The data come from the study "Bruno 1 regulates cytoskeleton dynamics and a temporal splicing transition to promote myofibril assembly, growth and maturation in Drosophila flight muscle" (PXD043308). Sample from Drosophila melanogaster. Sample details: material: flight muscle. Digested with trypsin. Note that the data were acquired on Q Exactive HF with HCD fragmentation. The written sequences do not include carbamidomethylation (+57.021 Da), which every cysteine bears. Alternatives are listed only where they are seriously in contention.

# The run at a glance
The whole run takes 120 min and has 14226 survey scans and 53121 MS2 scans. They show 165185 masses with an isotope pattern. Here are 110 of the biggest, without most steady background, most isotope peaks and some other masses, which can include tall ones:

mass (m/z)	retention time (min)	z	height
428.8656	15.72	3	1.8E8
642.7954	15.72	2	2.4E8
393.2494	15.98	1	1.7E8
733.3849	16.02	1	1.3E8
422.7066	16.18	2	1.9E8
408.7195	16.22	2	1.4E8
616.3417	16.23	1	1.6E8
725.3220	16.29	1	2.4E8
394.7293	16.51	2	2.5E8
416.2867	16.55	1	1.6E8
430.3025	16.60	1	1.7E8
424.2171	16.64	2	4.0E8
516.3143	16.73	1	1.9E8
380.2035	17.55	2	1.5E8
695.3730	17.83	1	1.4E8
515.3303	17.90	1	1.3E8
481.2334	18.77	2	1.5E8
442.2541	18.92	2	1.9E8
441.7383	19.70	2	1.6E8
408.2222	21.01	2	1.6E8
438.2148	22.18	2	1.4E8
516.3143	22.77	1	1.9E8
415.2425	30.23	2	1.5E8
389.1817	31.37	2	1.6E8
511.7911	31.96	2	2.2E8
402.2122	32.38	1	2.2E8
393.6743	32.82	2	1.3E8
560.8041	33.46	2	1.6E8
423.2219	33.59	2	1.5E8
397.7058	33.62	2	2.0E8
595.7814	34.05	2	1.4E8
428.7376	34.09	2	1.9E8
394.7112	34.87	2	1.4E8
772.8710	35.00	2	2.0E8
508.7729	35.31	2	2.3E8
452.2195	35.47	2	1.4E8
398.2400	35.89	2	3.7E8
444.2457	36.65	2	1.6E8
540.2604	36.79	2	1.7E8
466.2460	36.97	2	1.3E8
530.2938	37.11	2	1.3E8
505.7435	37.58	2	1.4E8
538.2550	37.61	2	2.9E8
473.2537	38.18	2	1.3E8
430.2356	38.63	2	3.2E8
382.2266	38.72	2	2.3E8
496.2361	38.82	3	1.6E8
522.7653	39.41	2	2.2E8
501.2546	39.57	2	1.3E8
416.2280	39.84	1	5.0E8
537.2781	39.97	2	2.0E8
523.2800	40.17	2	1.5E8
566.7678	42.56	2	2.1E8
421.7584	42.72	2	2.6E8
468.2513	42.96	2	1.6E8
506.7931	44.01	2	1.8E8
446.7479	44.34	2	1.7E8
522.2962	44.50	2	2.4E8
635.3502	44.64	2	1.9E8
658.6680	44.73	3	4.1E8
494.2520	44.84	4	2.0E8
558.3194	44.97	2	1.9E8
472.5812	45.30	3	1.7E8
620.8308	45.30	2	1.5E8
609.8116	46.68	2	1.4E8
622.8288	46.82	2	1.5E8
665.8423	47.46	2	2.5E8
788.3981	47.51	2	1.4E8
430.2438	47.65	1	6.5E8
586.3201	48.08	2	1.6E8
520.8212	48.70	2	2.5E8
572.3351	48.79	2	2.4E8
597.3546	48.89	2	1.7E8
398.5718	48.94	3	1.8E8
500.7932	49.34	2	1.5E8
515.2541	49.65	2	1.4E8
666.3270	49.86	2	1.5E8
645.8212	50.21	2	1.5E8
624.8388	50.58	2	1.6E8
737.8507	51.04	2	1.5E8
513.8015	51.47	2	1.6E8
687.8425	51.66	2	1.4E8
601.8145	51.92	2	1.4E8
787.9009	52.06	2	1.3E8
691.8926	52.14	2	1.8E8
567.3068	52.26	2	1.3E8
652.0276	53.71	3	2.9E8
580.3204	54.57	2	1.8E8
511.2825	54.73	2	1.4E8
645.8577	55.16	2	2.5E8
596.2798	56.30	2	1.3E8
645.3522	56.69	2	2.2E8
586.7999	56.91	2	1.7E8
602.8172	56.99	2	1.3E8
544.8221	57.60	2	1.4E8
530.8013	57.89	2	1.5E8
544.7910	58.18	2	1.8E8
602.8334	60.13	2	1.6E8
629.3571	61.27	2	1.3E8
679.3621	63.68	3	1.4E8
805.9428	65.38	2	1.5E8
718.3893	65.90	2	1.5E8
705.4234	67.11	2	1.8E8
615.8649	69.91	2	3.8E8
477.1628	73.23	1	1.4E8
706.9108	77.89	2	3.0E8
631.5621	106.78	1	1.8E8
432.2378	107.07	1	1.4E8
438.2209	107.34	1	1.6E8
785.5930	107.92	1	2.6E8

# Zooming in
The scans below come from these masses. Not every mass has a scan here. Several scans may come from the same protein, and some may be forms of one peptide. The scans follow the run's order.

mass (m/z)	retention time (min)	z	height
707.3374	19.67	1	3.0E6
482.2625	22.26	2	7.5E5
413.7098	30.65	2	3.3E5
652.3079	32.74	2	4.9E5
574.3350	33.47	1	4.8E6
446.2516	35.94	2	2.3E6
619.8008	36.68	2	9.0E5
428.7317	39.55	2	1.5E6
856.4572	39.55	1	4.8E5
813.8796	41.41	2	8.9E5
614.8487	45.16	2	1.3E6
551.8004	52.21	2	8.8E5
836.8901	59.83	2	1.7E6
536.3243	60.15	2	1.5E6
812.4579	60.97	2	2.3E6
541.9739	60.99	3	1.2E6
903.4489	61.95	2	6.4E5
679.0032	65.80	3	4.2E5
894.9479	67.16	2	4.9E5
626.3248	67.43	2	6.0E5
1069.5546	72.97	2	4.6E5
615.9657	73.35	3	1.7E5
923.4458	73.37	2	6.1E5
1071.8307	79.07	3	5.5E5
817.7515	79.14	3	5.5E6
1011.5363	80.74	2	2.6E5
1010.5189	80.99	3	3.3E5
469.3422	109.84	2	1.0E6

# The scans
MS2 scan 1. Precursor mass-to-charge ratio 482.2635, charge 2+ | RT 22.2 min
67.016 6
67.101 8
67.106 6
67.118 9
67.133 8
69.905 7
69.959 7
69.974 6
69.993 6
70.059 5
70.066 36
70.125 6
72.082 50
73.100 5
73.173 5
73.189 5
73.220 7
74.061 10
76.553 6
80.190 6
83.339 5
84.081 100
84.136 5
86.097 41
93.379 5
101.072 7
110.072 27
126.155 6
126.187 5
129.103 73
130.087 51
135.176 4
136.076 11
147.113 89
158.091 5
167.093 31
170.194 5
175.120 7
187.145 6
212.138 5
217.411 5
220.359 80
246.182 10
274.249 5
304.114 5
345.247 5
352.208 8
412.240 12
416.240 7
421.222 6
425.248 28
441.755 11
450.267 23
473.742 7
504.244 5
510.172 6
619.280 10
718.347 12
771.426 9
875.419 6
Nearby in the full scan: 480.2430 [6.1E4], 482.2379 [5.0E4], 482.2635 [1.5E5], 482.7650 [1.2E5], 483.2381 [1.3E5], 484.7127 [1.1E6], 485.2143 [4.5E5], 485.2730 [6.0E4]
Peptide matches:
#1 KM[Oxidation]EVDVVK 99%
Protein: Ubiquitin carboxyl-terminal hydrolase (Usp14, Q9VKZ8)
Interpreted peaks: 72.082 immonium V; 84.081 immonium K-NH3; 129.103 y1-H2O; 130.087 y1-NH3; 147.113 y1; 212.138 b2-CH4SO; 246.182 y2; 345.247 y3; 450.267 precursor-CH4SO 2+; 473.742 precursor-NH3 2+; 504.244 b4; 619.280 b5; 718.347 b6; 771.426 y7-CH4SO

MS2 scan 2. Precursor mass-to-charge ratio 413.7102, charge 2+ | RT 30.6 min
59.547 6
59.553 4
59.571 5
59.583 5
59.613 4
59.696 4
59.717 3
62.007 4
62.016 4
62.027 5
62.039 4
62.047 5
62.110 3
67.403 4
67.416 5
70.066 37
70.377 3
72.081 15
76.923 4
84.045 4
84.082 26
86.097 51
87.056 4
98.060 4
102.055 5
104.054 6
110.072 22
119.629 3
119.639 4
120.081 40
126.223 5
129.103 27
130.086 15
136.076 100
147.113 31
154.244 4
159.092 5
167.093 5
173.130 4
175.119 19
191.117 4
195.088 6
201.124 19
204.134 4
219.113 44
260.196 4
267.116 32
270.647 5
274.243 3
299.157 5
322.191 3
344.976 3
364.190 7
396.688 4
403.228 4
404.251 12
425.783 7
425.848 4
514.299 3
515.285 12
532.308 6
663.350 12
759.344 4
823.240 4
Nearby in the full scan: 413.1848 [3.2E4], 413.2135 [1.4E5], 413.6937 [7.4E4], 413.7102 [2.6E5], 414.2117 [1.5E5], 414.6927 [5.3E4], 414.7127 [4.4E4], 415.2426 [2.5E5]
Peptide matches:
#1 YMQSGLK 95%
Protein: Ubiquitin carboxyl-terminal hydrolase (Usp14, Q9VKZ8)
Interpreted peaks: 84.045 immonium Q-NH3; 84.082 immonium K-NH3; 86.097 immonium L/I; 104.054 immonium M; 129.103 y1-H2O; 130.086 y1-NH3; 136.076 immonium Y; 147.113 y1; 260.196 y2; 267.116 a2; 404.251 y4; 514.299 y5-H2O; 515.285 y5-NH3; 532.308 y5; 663.350 y6

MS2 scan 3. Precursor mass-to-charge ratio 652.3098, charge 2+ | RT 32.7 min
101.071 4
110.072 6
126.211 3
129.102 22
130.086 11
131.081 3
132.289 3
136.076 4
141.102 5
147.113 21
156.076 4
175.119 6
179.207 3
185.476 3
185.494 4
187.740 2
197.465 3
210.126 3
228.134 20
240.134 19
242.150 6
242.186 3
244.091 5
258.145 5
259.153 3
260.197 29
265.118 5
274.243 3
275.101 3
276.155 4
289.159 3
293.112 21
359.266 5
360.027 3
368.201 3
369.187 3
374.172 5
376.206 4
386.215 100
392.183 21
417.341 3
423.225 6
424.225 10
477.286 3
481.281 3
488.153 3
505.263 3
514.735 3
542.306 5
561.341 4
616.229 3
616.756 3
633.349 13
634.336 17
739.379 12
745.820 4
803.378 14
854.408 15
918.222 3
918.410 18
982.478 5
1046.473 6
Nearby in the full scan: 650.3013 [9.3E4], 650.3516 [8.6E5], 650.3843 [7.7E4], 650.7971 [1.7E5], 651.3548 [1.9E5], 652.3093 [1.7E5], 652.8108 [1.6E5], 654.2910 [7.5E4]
Peptide matches:
#1 GTVQDGGM[Oxidation]GVPGGR 90%
Protein: Phosphatidylinositol-binding clathrin assembly protein LAP (lap, Q9VI75)
Interpreted peaks: 101.071 immonium Q; 131.081 a2; 175.119 y1; 240.134 b3-H2O; 258.145 b3; 289.159 y3; 369.187 y4-NH3; 386.215 y4; 514.735 y11-H2O 2+; 542.306 y6; 803.378 y9; 854.408 y10-CH4SO; 918.410 b10; 1046.473 y11

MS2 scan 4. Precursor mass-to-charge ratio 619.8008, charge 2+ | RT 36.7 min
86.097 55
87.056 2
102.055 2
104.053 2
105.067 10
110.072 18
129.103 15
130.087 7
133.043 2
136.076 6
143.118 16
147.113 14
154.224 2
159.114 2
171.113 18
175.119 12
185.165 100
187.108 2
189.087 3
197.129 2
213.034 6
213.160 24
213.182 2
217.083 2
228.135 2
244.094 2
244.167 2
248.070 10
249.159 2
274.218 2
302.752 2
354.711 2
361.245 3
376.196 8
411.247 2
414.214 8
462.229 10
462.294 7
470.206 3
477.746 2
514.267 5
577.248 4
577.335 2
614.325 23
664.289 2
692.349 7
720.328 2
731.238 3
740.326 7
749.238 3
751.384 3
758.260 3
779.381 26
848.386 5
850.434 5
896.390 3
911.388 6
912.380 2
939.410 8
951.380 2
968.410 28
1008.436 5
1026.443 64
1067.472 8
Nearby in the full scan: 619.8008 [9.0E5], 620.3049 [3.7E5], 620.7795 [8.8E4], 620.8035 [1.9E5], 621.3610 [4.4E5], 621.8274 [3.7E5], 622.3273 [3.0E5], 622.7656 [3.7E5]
Peptide matches:
#1 LVSCSDDTTIK 99%
Protein: Probable cytosolic iron-sulfur protein assembly protein Ciao1 (Ciao1, Q7K1Y4)
Interpreted peaks: 86.097 immonium L/I; 129.103 y1-H2O; 130.087 y1-NH3; 133.043 immonium C(cam); 147.113 y1; 159.114 internal-VS-CO; 185.165 a2; 187.108 internal-VS; 189.087 internal-DT-CO; 213.160 b2; 217.083 internal-DT; 248.070 internal-SC; 361.245 y3; 462.294 y4; 470.206 y8 2+; 692.349 y6; 779.381 y7; 939.410 y8; 1008.436 y9-H2O; 1026.443 y9
Looks chimeric with: VAVGGNYDASER [z=2] - 171.113 b2; 175.119 y1; 462.229 y4; 740.326 y6; 911.388 y8; 968.410 y9; 1067.472 y10

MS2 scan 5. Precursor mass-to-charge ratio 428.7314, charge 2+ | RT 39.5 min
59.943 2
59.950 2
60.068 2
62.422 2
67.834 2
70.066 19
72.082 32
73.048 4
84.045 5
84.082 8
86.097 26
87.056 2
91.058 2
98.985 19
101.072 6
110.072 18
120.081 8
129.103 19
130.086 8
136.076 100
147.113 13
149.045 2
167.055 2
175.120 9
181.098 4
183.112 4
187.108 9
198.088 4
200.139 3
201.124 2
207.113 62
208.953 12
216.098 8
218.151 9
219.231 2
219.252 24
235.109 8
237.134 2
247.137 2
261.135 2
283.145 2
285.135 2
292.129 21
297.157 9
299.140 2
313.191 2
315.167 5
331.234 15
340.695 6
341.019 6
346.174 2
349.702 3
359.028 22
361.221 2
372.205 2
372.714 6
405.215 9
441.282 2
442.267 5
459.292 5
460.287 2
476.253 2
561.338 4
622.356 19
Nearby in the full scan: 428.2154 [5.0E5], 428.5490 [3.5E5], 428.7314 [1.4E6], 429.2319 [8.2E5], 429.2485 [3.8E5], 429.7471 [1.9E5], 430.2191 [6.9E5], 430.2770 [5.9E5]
Peptide matches:
#1 AYYQLAK 90%
Interpreted peaks: 84.045 immonium Q-NH3; 84.082 immonium K-NH3; 86.097 immonium L/I; 101.072 immonium Q; 129.103 y1-H2O; 130.086 y1-NH3; 136.076 immonium Y; 147.113 y1; 200.139 y2-H2O; 201.124 y2-NH3; 207.113 a2; 218.151 y2; 235.109 b2; 292.129 internal-YQ; 331.234 y3; 405.215 internal-YQL; 441.282 y4-H2O; 442.267 y4-NH3; 459.292 y4; 476.253 internal-YQLA; 622.356 y5

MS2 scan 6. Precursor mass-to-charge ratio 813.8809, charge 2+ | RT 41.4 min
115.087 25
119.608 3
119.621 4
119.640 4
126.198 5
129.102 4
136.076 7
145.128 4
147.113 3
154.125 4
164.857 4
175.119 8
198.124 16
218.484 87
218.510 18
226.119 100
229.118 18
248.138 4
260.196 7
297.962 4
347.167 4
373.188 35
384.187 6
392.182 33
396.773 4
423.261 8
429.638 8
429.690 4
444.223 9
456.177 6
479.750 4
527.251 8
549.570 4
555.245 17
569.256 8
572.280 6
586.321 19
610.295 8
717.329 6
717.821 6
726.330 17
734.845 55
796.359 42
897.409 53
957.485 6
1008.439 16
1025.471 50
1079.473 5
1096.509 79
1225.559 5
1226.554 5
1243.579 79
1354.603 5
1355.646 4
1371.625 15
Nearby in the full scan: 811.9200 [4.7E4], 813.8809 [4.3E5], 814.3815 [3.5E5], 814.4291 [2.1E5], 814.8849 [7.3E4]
Peptide matches:
#1 ASPQFAQTGENGTYR 99%
Protein: Ubiquitin carboxyl-terminal hydrolase (Usp14, Q9VKZ8)
Interpreted peaks: 136.076 immonium Y; 175.119 y1; 198.124 internal-PQ-CO; 226.119 internal-PQ; 373.188 internal-PQF; 384.187 b4; 444.223 internal-PQFA; 572.280 internal-PQFAQ; 610.295 y5; 726.330 y13-NH3 2+; 734.845 y13 2+; 796.359 y7; 897.409 y8; 1008.439 y9-NH3; 1025.471 y9; 1079.473 y10-NH3; 1096.509 y10; 1225.559 y11-H2O; 1226.554 y11-NH3; 1243.579 y11; 1354.603 y12-NH3; 1371.625 y12

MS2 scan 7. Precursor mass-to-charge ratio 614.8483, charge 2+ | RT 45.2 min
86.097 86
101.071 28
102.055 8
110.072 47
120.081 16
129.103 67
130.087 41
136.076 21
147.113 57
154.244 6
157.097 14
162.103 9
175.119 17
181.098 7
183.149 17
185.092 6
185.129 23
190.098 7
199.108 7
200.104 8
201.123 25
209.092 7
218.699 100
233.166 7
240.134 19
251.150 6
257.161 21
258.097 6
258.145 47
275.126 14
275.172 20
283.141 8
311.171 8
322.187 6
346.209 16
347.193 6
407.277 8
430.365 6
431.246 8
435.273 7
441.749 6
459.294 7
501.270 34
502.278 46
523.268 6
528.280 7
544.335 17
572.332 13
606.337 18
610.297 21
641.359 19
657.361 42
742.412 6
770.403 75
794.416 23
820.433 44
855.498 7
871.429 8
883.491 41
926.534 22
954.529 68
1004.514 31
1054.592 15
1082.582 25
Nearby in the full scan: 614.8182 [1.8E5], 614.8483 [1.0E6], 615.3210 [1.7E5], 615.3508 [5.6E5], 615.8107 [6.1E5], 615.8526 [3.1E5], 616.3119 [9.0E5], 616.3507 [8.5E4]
Peptide matches:
#1 REELIELAQK 99%
Protein: Short-chain dehydrogenase/reductase 3 (Ldsdh1, Q8SWZ9)
Interpreted peaks: 86.097 immonium L/I; 101.071 immonium Q; 102.055 immonium E; 129.103 y1-H2O; 130.087 y1-NH3; 147.113 y1; 257.161 y2-H2O; 258.145 y2-NH3; 275.172 y2; 346.209 y3; 459.294 y4; 528.280 b4; 606.337 precursor-NH3 2+; 641.359 b5; 742.412 a6; 770.403 b6; 855.498 a7; 883.491 b7; 926.534 a8; 954.529 b8; 1054.592 a9; 1082.582 b9

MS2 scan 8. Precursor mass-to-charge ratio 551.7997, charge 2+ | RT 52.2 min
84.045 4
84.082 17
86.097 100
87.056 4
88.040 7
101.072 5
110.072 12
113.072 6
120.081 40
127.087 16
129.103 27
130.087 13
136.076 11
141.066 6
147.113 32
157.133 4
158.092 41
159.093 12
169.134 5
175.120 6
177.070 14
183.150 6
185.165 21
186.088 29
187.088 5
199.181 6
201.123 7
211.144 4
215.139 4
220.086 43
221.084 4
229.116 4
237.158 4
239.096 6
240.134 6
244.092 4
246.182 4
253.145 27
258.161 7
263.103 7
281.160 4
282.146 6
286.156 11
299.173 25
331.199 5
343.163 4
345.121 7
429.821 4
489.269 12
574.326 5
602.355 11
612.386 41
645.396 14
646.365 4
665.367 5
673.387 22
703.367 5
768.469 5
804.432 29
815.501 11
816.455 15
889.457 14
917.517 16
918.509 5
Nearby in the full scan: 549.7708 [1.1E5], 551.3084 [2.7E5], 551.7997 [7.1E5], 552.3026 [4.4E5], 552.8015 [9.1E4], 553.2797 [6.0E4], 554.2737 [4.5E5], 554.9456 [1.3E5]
Peptide matches:
#1 NALMALNEVK 99%
Protein: SD25235p (DIP1-RB, F7VJU6)
Interpreted peaks: 84.045 immonium E-H2O; 84.082 immonium K-NH3; 86.097 immonium L/I; 87.056 a1; 129.103 y1-H2O; 130.087 y1-NH3; 147.113 y1; 158.092 a2; 186.088 b2; 244.092 internal-NE; 246.182 y2; 281.160 b3-H2O; 282.146 b3-NH3; 299.173 b3; 343.163 internal-NEV; 489.269 y4; 602.355 y5; 673.387 y6; 804.432 y7; 917.517 y8

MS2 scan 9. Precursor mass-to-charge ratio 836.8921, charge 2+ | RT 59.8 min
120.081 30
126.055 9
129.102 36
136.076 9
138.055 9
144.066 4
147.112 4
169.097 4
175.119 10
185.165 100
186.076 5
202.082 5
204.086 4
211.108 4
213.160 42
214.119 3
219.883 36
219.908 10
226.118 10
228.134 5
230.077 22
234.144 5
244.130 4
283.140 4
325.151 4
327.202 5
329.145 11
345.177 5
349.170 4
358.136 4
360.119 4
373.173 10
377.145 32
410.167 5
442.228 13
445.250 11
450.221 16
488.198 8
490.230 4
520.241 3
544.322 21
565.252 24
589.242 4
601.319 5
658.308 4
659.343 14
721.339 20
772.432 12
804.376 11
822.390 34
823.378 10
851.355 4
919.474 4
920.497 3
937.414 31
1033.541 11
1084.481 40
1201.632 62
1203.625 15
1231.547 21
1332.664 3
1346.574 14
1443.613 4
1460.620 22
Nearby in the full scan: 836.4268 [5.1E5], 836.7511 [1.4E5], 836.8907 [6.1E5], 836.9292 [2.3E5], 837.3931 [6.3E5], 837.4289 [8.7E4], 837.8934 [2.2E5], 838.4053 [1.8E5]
Peptide matches:
#1 LVNDFFDTGVDTDKS 99%
Protein: Short-chain dehydrogenase/reductase 3 (Ldsdh1, Q8SWZ9)
Interpreted peaks: 120.081 immonium F; 185.165 a2; 202.082 internal-ND-CO; 213.160 b2; 214.119 internal-VN; 230.077 internal-ND; 234.144 y2; 244.130 internal-DK; 327.202 b3; 329.145 internal-VND; 345.177 internal-TDK; 349.170 y3; 373.173 internal-DTGV; 377.145 internal-NDF; 442.228 b4; 450.221 y4; 565.252 y5; 721.339 y7; 804.376 y8-H2O; 822.390 y8; 937.414 y9; 1084.481 y10; 1231.547 y11; 1346.574 y12; 1443.613 y13-NH3; 1460.620 y13
Looks chimeric with: LNGGEPANFLDVGGGVR [z=2] - 175.119 y1; 228.134 b2; 445.250 y5; 544.322 y6; 772.432 y8; 1033.541 y10; 1201.632 y12

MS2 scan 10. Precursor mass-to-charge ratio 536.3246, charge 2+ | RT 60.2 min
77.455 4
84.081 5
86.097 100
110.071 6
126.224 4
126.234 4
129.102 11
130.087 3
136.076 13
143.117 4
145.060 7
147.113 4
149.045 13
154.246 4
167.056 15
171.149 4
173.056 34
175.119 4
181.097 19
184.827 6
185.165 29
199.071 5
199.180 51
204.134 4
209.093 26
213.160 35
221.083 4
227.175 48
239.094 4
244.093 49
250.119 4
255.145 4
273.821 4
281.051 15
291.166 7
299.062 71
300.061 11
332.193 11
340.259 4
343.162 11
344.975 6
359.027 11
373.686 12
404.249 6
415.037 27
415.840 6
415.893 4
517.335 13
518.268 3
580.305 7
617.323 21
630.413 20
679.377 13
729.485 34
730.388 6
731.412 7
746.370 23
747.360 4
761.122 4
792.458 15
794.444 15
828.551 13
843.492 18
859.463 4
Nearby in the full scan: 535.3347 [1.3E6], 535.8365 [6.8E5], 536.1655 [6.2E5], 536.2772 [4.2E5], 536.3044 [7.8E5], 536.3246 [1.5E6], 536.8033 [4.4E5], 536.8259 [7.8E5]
Peptide matches:
#1 DGAVVLLLGSK 99%
Protein: Ubiquitin carboxyl-terminal hydrolase (Usp14, Q9VKZ8)
Interpreted peaks: 84.081 immonium K-NH3; 86.097 immonium L/I; 129.102 y1-H2O; 130.087 y1-NH3; 145.060 a2; 147.113 y1; 173.056 b2; 244.093 b3; 291.166 y3; 340.259 internal-LLL; 343.162 b4; 404.249 y4; 517.335 y5; 630.413 y6; 729.485 y7; 828.551 y8

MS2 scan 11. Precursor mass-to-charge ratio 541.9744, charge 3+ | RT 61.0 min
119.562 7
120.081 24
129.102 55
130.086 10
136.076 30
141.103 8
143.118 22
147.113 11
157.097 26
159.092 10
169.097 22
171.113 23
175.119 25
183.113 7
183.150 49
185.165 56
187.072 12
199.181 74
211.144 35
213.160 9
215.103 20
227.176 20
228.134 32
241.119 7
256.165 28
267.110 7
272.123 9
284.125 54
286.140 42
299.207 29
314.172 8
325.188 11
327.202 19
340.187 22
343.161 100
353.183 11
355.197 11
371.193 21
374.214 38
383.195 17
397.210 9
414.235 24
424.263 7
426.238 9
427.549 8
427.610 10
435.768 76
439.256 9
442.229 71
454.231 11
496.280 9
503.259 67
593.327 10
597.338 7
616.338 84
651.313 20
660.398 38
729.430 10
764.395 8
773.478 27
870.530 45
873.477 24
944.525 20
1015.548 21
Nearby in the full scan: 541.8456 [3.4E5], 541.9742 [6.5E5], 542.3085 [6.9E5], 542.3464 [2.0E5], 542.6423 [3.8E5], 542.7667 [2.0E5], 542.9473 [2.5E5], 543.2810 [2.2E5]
Peptide matches:
#1 LIPADVAAGSIIEAQR 99%
Protein: Short-chain dehydrogenase/reductase 3 (Ldsdh1, Q8SWZ9)
Interpreted peaks: 175.119 y1; 199.181 a2; 227.176 b2; 284.125 internal-PAD; 286.140 internal-ADV; 314.172 internal-IEA; 374.214 y3; 383.195 internal-PADV; 397.210 internal-IPAD; 442.229 internal-IEAQ; 454.231 internal-PADVA; 503.259 y4; 616.338 y5; 729.430 y6; 873.477 y8; 944.525 y9; 1015.548 y10

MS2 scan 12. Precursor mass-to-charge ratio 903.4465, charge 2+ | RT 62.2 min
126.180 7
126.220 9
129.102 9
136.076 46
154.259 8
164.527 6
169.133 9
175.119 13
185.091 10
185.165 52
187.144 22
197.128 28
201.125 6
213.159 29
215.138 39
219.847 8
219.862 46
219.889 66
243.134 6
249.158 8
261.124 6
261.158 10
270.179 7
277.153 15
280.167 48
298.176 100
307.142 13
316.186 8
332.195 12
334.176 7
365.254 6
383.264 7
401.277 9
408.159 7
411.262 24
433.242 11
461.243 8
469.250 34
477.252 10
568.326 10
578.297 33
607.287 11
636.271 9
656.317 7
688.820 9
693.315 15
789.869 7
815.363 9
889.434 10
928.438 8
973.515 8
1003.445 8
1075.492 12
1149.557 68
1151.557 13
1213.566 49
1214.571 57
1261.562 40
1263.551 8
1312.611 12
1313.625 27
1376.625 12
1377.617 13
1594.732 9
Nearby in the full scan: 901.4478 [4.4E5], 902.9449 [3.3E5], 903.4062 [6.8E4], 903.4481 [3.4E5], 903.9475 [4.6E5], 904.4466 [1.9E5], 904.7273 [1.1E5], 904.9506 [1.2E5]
Peptide matches:
#1 LTTIYPYM[Oxidation]IDTGLCK with an M+1 precursor 99%
Protein: Short-chain dehydrogenase/reductase 3 (Ldsdh1, Q8SWZ9)
Interpreted peaks: 129.102 y1-H2O; 136.076 immonium Y; 187.144 a2; 197.128 b2-H2O; 215.138 b2; 298.176 b3-H2O; 307.142 y2; 316.186 b3; 408.159 internal-PYM[Oxidation]; 411.262 b4-H2O; 477.252 y4; 578.297 y5; 607.287 y10 2+; 636.271 internal-PYM[Oxidation]ID; 688.820 y11 2+; 693.315 y6; 1149.557 y10-CH4SO; 1213.566 y10; 1214.571 y10 iso1; 1376.625 y11; 1377.617 y11 iso1

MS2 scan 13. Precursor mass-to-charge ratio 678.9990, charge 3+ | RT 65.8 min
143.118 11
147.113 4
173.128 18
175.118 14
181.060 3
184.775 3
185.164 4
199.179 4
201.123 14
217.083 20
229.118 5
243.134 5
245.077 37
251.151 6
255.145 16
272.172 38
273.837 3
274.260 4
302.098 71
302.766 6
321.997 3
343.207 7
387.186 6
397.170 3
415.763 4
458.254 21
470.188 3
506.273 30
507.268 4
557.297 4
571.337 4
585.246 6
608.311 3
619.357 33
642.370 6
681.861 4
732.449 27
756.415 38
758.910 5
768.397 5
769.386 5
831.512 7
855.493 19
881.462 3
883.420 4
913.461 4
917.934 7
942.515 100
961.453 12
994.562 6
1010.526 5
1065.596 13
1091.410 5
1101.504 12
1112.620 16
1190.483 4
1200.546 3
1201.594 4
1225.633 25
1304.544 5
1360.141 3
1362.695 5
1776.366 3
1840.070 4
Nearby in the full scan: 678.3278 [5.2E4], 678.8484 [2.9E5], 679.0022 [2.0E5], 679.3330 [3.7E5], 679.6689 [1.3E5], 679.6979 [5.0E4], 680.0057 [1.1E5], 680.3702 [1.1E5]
Peptide matches:
#1 LSGGGDWHCAYVLLYAPR 99%
Protein: Ubiquitin carboxyl-terminal hydrolase (Usp14, Q9VKZ8)
Interpreted peaks: 173.128 a2; 175.118 y1; 201.123 b2; 255.145 y2-NH3; 272.172 y2; 343.207 y3; 506.273 y4; 619.357 y5; 681.861 y11 2+; 732.449 y6; 831.512 y7; 917.934 y16 2+; 961.453 y17 2+; 994.562 y8; 1065.596 y9; 1225.633 y10; 1362.695 y11

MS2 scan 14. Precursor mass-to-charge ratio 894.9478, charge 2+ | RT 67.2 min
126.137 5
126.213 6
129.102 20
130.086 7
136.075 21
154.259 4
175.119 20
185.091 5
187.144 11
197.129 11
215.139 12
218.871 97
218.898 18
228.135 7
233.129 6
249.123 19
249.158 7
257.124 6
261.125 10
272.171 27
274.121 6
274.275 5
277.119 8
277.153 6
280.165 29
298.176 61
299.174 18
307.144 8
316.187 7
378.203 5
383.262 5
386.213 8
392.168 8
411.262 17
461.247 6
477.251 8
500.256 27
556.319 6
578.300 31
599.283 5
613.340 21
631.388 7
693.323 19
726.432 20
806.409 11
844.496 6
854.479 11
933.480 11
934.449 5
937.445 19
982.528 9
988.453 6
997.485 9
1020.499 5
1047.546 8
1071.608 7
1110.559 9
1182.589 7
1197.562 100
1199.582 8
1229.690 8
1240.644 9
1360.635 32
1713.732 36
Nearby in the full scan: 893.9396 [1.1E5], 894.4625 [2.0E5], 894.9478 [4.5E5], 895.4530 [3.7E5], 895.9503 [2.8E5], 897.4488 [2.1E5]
Peptide matches:
#1 LTTIYPYMIDTGLCK 99%
Protein: Short-chain dehydrogenase/reductase 3 (Ldsdh1, Q8SWZ9)
Interpreted peaks: 129.102 y1-H2O; 130.086 y1-NH3; 136.075 immonium Y; 187.144 a2; 197.129 b2-H2O; 215.139 b2; 298.176 b3-H2O; 307.144 y2; 316.187 b3; 378.203 internal-TIY; 392.168 internal-PYM; 411.262 b4-H2O; 477.251 y4; 578.300 y5; 599.283 y10 2+; 693.323 y6; 806.409 y7; 937.445 y8; 1197.562 y10; 1360.635 y11

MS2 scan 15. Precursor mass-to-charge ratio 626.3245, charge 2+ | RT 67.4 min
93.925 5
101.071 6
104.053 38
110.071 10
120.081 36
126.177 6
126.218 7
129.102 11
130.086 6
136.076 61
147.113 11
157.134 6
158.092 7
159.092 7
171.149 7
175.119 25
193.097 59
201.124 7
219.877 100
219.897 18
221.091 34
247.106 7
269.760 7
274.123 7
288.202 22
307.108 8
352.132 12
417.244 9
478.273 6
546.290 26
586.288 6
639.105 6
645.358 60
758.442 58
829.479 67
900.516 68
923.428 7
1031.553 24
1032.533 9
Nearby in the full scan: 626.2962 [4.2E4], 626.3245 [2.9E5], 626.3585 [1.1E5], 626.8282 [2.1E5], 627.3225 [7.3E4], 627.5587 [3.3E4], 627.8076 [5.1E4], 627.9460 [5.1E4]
Peptide matches:
#1 GYMAALVEELR 99%
Protein: Short-chain dehydrogenase/reductase 3 (Ldsdh1, Q8SWZ9)
Interpreted peaks: 104.053 immonium M; 136.076 immonium Y; 158.092 y1-NH3; 175.119 y1; 193.097 a2; 221.091 b2; 274.123 internal-MAA; 288.202 y2; 352.132 b3; 417.244 y3; 546.290 y4; 645.358 y5; 758.442 y6; 829.479 y7; 900.516 y8; 1031.553 y9

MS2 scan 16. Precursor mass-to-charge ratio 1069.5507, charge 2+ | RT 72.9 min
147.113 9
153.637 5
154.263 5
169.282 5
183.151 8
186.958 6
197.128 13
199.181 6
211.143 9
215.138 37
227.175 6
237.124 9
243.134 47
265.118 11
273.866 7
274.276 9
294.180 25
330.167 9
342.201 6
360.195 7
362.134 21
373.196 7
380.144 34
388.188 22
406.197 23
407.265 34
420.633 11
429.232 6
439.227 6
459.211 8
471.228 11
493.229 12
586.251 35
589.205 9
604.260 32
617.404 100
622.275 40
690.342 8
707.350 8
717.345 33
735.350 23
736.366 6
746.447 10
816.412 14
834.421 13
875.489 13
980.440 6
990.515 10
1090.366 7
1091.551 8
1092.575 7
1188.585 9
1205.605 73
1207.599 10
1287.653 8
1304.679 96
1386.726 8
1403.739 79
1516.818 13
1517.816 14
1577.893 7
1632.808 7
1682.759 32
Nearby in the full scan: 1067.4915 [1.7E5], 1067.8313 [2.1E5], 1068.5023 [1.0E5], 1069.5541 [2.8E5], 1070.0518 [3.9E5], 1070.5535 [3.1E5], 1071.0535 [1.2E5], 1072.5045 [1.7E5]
Peptide matches:
#1 ELYTDIVVNTDEEPILFK 99%
Protein: Ubiquitin carboxyl-terminal hydrolase (Usp14, Q9VKZ8)
Interpreted peaks: 147.113 y1; 183.151 internal-PI-CO; 199.181 internal-IL-CO; 211.143 internal-PI; 215.138 a2; 227.175 internal-IL; 237.124 internal-YT-CO; 243.134 b2; 265.118 internal-YT; 294.180 y2; 330.167 internal-TDI; 362.134 internal-YTD-H2O; 380.144 internal-YTD; 388.188 b3-H2O; 406.197 b3; 407.265 y3; 429.232 internal-TDIV; 493.229 internal-LYTD; 604.260 b5-H2O; 617.404 y5; 622.275 b5; 717.345 b6-H2O; 735.350 b6; 746.447 y6; 816.412 b7-H2O; 834.421 b7; 875.489 y7; 990.515 y8; 1091.551 y9; 1188.585 y10-NH3; 1205.605 y10; 1287.653 y11-NH3; 1304.679 y11; 1386.726 y12-NH3; 1403.739 y12; 1516.818 y13; 1517.816 y13 iso1

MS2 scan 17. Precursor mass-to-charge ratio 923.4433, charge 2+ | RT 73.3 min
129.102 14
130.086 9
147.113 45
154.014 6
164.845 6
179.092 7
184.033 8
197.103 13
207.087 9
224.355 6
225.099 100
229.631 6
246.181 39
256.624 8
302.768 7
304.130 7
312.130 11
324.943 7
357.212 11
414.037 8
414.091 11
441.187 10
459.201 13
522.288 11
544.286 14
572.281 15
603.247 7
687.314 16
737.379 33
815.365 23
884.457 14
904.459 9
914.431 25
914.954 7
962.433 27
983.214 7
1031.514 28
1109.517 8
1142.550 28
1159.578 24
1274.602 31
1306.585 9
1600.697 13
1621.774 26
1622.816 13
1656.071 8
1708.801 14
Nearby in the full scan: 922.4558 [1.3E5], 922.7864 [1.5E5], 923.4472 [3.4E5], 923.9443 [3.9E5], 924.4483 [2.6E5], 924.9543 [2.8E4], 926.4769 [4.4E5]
Peptide matches:
#1 HSSFIDQFFGGTFEVK 99%
Protein: Ubiquitin carboxyl-terminal hydrolase (Usp14, Q9VKZ8)
Interpreted peaks: 129.102 y1-H2O; 130.086 y1-NH3; 147.113 y1; 197.103 a2; 207.087 b2-H2O; 225.099 b2; 246.181 y2; 312.130 b3; 357.212 y3-H2O; 441.187 b4-H2O; 459.201 b4; 522.288 y4; 544.286 a5; 572.281 b5; 687.314 b6; 737.379 y7; 815.365 b7; 884.457 y8; 914.431 precursor-H2O 2+; 962.433 b8; 1031.514 y9; 1109.517 b9; 1142.550 y10-NH3; 1159.578 y10; 1274.602 y11; 1306.585 b12-H2O; 1600.697 b14; 1621.774 y14; 1708.801 y15

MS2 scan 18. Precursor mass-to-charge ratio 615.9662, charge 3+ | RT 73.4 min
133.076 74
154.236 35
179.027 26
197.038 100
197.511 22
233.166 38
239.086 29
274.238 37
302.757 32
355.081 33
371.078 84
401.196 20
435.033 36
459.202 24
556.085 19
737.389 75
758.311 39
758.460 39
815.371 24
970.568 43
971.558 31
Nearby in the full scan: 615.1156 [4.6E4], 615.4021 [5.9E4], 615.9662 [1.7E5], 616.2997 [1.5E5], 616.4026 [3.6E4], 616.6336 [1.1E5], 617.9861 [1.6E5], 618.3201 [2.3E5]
Same neutral mass as scan 17, in a different charge state and at about the same time. Shared peaks include scan 17's b4, b7 and y7.
Peptide matches:
#1 HSSFIDQFFGGTFEVK 60%
Protein: Ubiquitin carboxyl-terminal hydrolase (Usp14, Q9VKZ8), if the peptide is right
Interpreted peaks: 459.202 b4; 737.389 y7; 815.371 b7

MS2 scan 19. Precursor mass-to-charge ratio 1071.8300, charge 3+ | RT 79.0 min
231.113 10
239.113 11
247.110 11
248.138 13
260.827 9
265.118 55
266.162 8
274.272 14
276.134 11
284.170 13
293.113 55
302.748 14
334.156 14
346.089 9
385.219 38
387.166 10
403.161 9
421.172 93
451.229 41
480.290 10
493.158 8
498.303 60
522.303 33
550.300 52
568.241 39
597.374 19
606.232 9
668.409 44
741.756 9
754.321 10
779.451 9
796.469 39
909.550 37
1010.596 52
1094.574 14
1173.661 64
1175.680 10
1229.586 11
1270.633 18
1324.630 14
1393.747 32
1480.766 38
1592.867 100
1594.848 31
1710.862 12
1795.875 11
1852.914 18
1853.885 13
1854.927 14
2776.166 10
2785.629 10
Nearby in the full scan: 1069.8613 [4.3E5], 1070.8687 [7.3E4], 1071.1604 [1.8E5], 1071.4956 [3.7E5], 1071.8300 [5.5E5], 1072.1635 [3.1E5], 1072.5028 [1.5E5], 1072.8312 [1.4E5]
Peptide matches:
#1 YEQFWFDDDLGSNNSGYYTLQAVLTHK with an M+2 precursor 98%
Protein: Ubiquitin carboxyl-terminal hydrolase (Usp14, Q9VKZ8)
Interpreted peaks: 239.113 internal-TH; 248.138 internal-QF-CO; 265.118 a2; 266.162 y2-H2O; 276.134 internal-QF; 284.170 y2; 293.113 b2; 334.156 internal-FW; 346.089 internal-DDD; 385.219 y3; 403.161 b3-H2O; 421.172 b3; 480.290 y4-H2O; 493.158 internal-FDDD; 498.303 y4; 568.241 b4; 597.374 y5; 668.409 y6; 754.321 b5; 796.469 y7; 909.550 y8; 1010.596 y9; 1173.661 y10; 1229.586 y22 2+; 1393.747 y12; 1480.766 y13; 1795.875 y16; 1852.914 y17

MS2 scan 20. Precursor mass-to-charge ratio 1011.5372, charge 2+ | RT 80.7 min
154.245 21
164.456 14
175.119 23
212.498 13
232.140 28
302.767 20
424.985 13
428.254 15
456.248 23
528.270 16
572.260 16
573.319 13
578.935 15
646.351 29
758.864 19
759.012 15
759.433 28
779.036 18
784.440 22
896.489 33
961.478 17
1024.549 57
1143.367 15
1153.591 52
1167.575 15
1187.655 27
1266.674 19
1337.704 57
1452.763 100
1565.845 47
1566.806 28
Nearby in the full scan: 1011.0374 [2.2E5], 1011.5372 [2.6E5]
Peptide matches:
#1 APSSLLDALEQHLATLEGR with an M+1 precursor 99%
Protein: Phosphatidylinositol-binding clathrin assembly protein LAP (lap, Q9VI75)
Interpreted peaks: 175.119 y1; 232.140 y2; 456.248 b5; 646.351 y6; 759.433 y7; 896.489 y8; 1024.549 y9; 1153.591 y10; 1266.674 y11; 1337.704 y12; 1452.763 y13; 1565.845 y14

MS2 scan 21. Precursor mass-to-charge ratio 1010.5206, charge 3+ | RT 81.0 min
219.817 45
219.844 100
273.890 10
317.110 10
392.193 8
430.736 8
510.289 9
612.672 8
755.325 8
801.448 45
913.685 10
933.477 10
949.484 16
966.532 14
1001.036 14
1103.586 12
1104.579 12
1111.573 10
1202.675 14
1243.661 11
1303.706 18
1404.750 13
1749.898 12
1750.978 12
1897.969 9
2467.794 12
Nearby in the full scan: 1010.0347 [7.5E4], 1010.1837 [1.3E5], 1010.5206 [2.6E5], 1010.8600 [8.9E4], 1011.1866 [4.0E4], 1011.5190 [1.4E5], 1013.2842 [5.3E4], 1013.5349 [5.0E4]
Peptide matches:
#1 SISNDSSVQTLFMTLTSLHSQQLSYIK with an M+1 precursor 60%
Protein: Hepatocyte growth factor-regulated tyrosine kinase substrate (Hrs, Q960X8), if the peptide is right
Interpreted peaks: 317.110 internal-SND; 510.289 y4; 949.484 y8-NH3; 966.532 y8; 1103.586 y9; 1111.573 y19-NH3 2+; 1303.706 y11; 1404.750 y12; 1749.898 y15

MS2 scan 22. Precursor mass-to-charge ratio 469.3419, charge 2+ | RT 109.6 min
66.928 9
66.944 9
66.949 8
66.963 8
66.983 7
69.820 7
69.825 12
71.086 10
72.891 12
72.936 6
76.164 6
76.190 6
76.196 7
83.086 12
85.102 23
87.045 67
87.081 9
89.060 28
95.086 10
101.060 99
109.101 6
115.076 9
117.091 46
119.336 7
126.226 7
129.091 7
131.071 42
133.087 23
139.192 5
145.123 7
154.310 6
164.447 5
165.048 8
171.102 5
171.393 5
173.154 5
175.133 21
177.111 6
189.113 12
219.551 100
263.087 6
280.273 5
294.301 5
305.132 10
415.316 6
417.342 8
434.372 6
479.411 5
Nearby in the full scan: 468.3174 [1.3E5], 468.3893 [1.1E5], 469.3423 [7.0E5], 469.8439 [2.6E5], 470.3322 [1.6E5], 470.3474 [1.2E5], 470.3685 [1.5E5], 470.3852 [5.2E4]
Peptide matches: unknown

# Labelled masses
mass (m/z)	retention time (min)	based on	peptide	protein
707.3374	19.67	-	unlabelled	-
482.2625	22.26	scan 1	KM[Oxidation]EVDVVK	Usp14
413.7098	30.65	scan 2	YMQSGLK	Usp14
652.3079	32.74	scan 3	GTVQDGGM[Oxidation]GVPGGR	lap
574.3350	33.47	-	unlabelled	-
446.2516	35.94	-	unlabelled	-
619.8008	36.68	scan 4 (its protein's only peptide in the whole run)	LVSCSDDTTIK	Ciao1 (rests on one peptide)
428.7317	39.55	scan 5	AYYQLAK	-
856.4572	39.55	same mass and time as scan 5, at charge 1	AYYQLAK	-
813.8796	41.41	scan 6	ASPQFAQTGENGTYR	Usp14
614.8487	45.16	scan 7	REELIELAQK	Ldsdh1
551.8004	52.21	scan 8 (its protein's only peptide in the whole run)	NALMALNEVK	DIP1-RB (rests on one peptide)
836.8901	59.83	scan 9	LVNDFFDTGVDTDKS	Ldsdh1
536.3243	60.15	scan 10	DGAVVLLLGSK	Usp14
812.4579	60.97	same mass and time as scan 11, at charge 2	LIPADVAAGSIIEAQR	Ldsdh1
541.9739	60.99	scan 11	LIPADVAAGSIIEAQR	Ldsdh1
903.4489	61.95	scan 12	LTTIYPYM[Oxidation]IDTGLCK with an M+1 precursor	Ldsdh1
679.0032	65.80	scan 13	LSGGGDWHCAYVLLYAPR	Usp14
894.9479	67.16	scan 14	LTTIYPYMIDTGLCK	Ldsdh1
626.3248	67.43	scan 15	GYMAALVEELR	Ldsdh1
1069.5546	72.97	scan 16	ELYTDIVVNTDEEPILFK	Usp14
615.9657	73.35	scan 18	HSSFIDQFFGGTFEVK (uncertain)	Usp14, if the peptide is right
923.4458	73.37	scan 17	HSSFIDQFFGGTFEVK	Usp14
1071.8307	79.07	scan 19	YEQFWFDDDLGSNNSGYYTLQAVLTHK with an M+2 precursor	Usp14
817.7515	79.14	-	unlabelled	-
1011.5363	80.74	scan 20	APSSLLDALEQHLATLEGR with an M+1 precursor	lap
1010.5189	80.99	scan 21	SISNDSSVQTLFMTLTSLHSQQLSYIK with an M+1 precursor (uncertain)	Hrs, if the peptide is right
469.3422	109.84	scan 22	unlabelled	-

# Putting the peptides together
- Scans 1, 2, 6, 10, 13, 16, 17 and 19: 8 peptides of Ubiquitin carboxyl-terminal hydrolase (Usp14, Q9VKZ8). These scans cover residues 13-30, 64-74, 178-192, 226-241, 272-278, 368-375, 388-414 and 453-470 of its 475 residues. Scan 18 may belong here too.
- Scans 3 and 20: 2 peptides of Phosphatidylinositol-binding clathrin assembly protein LAP (lap, Q9VI75). These scans cover residues 115-128 and 284-302 of its 468 residues.
- Scans 7, 9, 11, 12, 14 and 15: 5 peptides of Short-chain dehydrogenase/reductase 3 (Ldsdh1, Q8SWZ9). These scans cover residues 119-128, 216-226, 236-250, 262-277 and 306-320 of its 320 residues.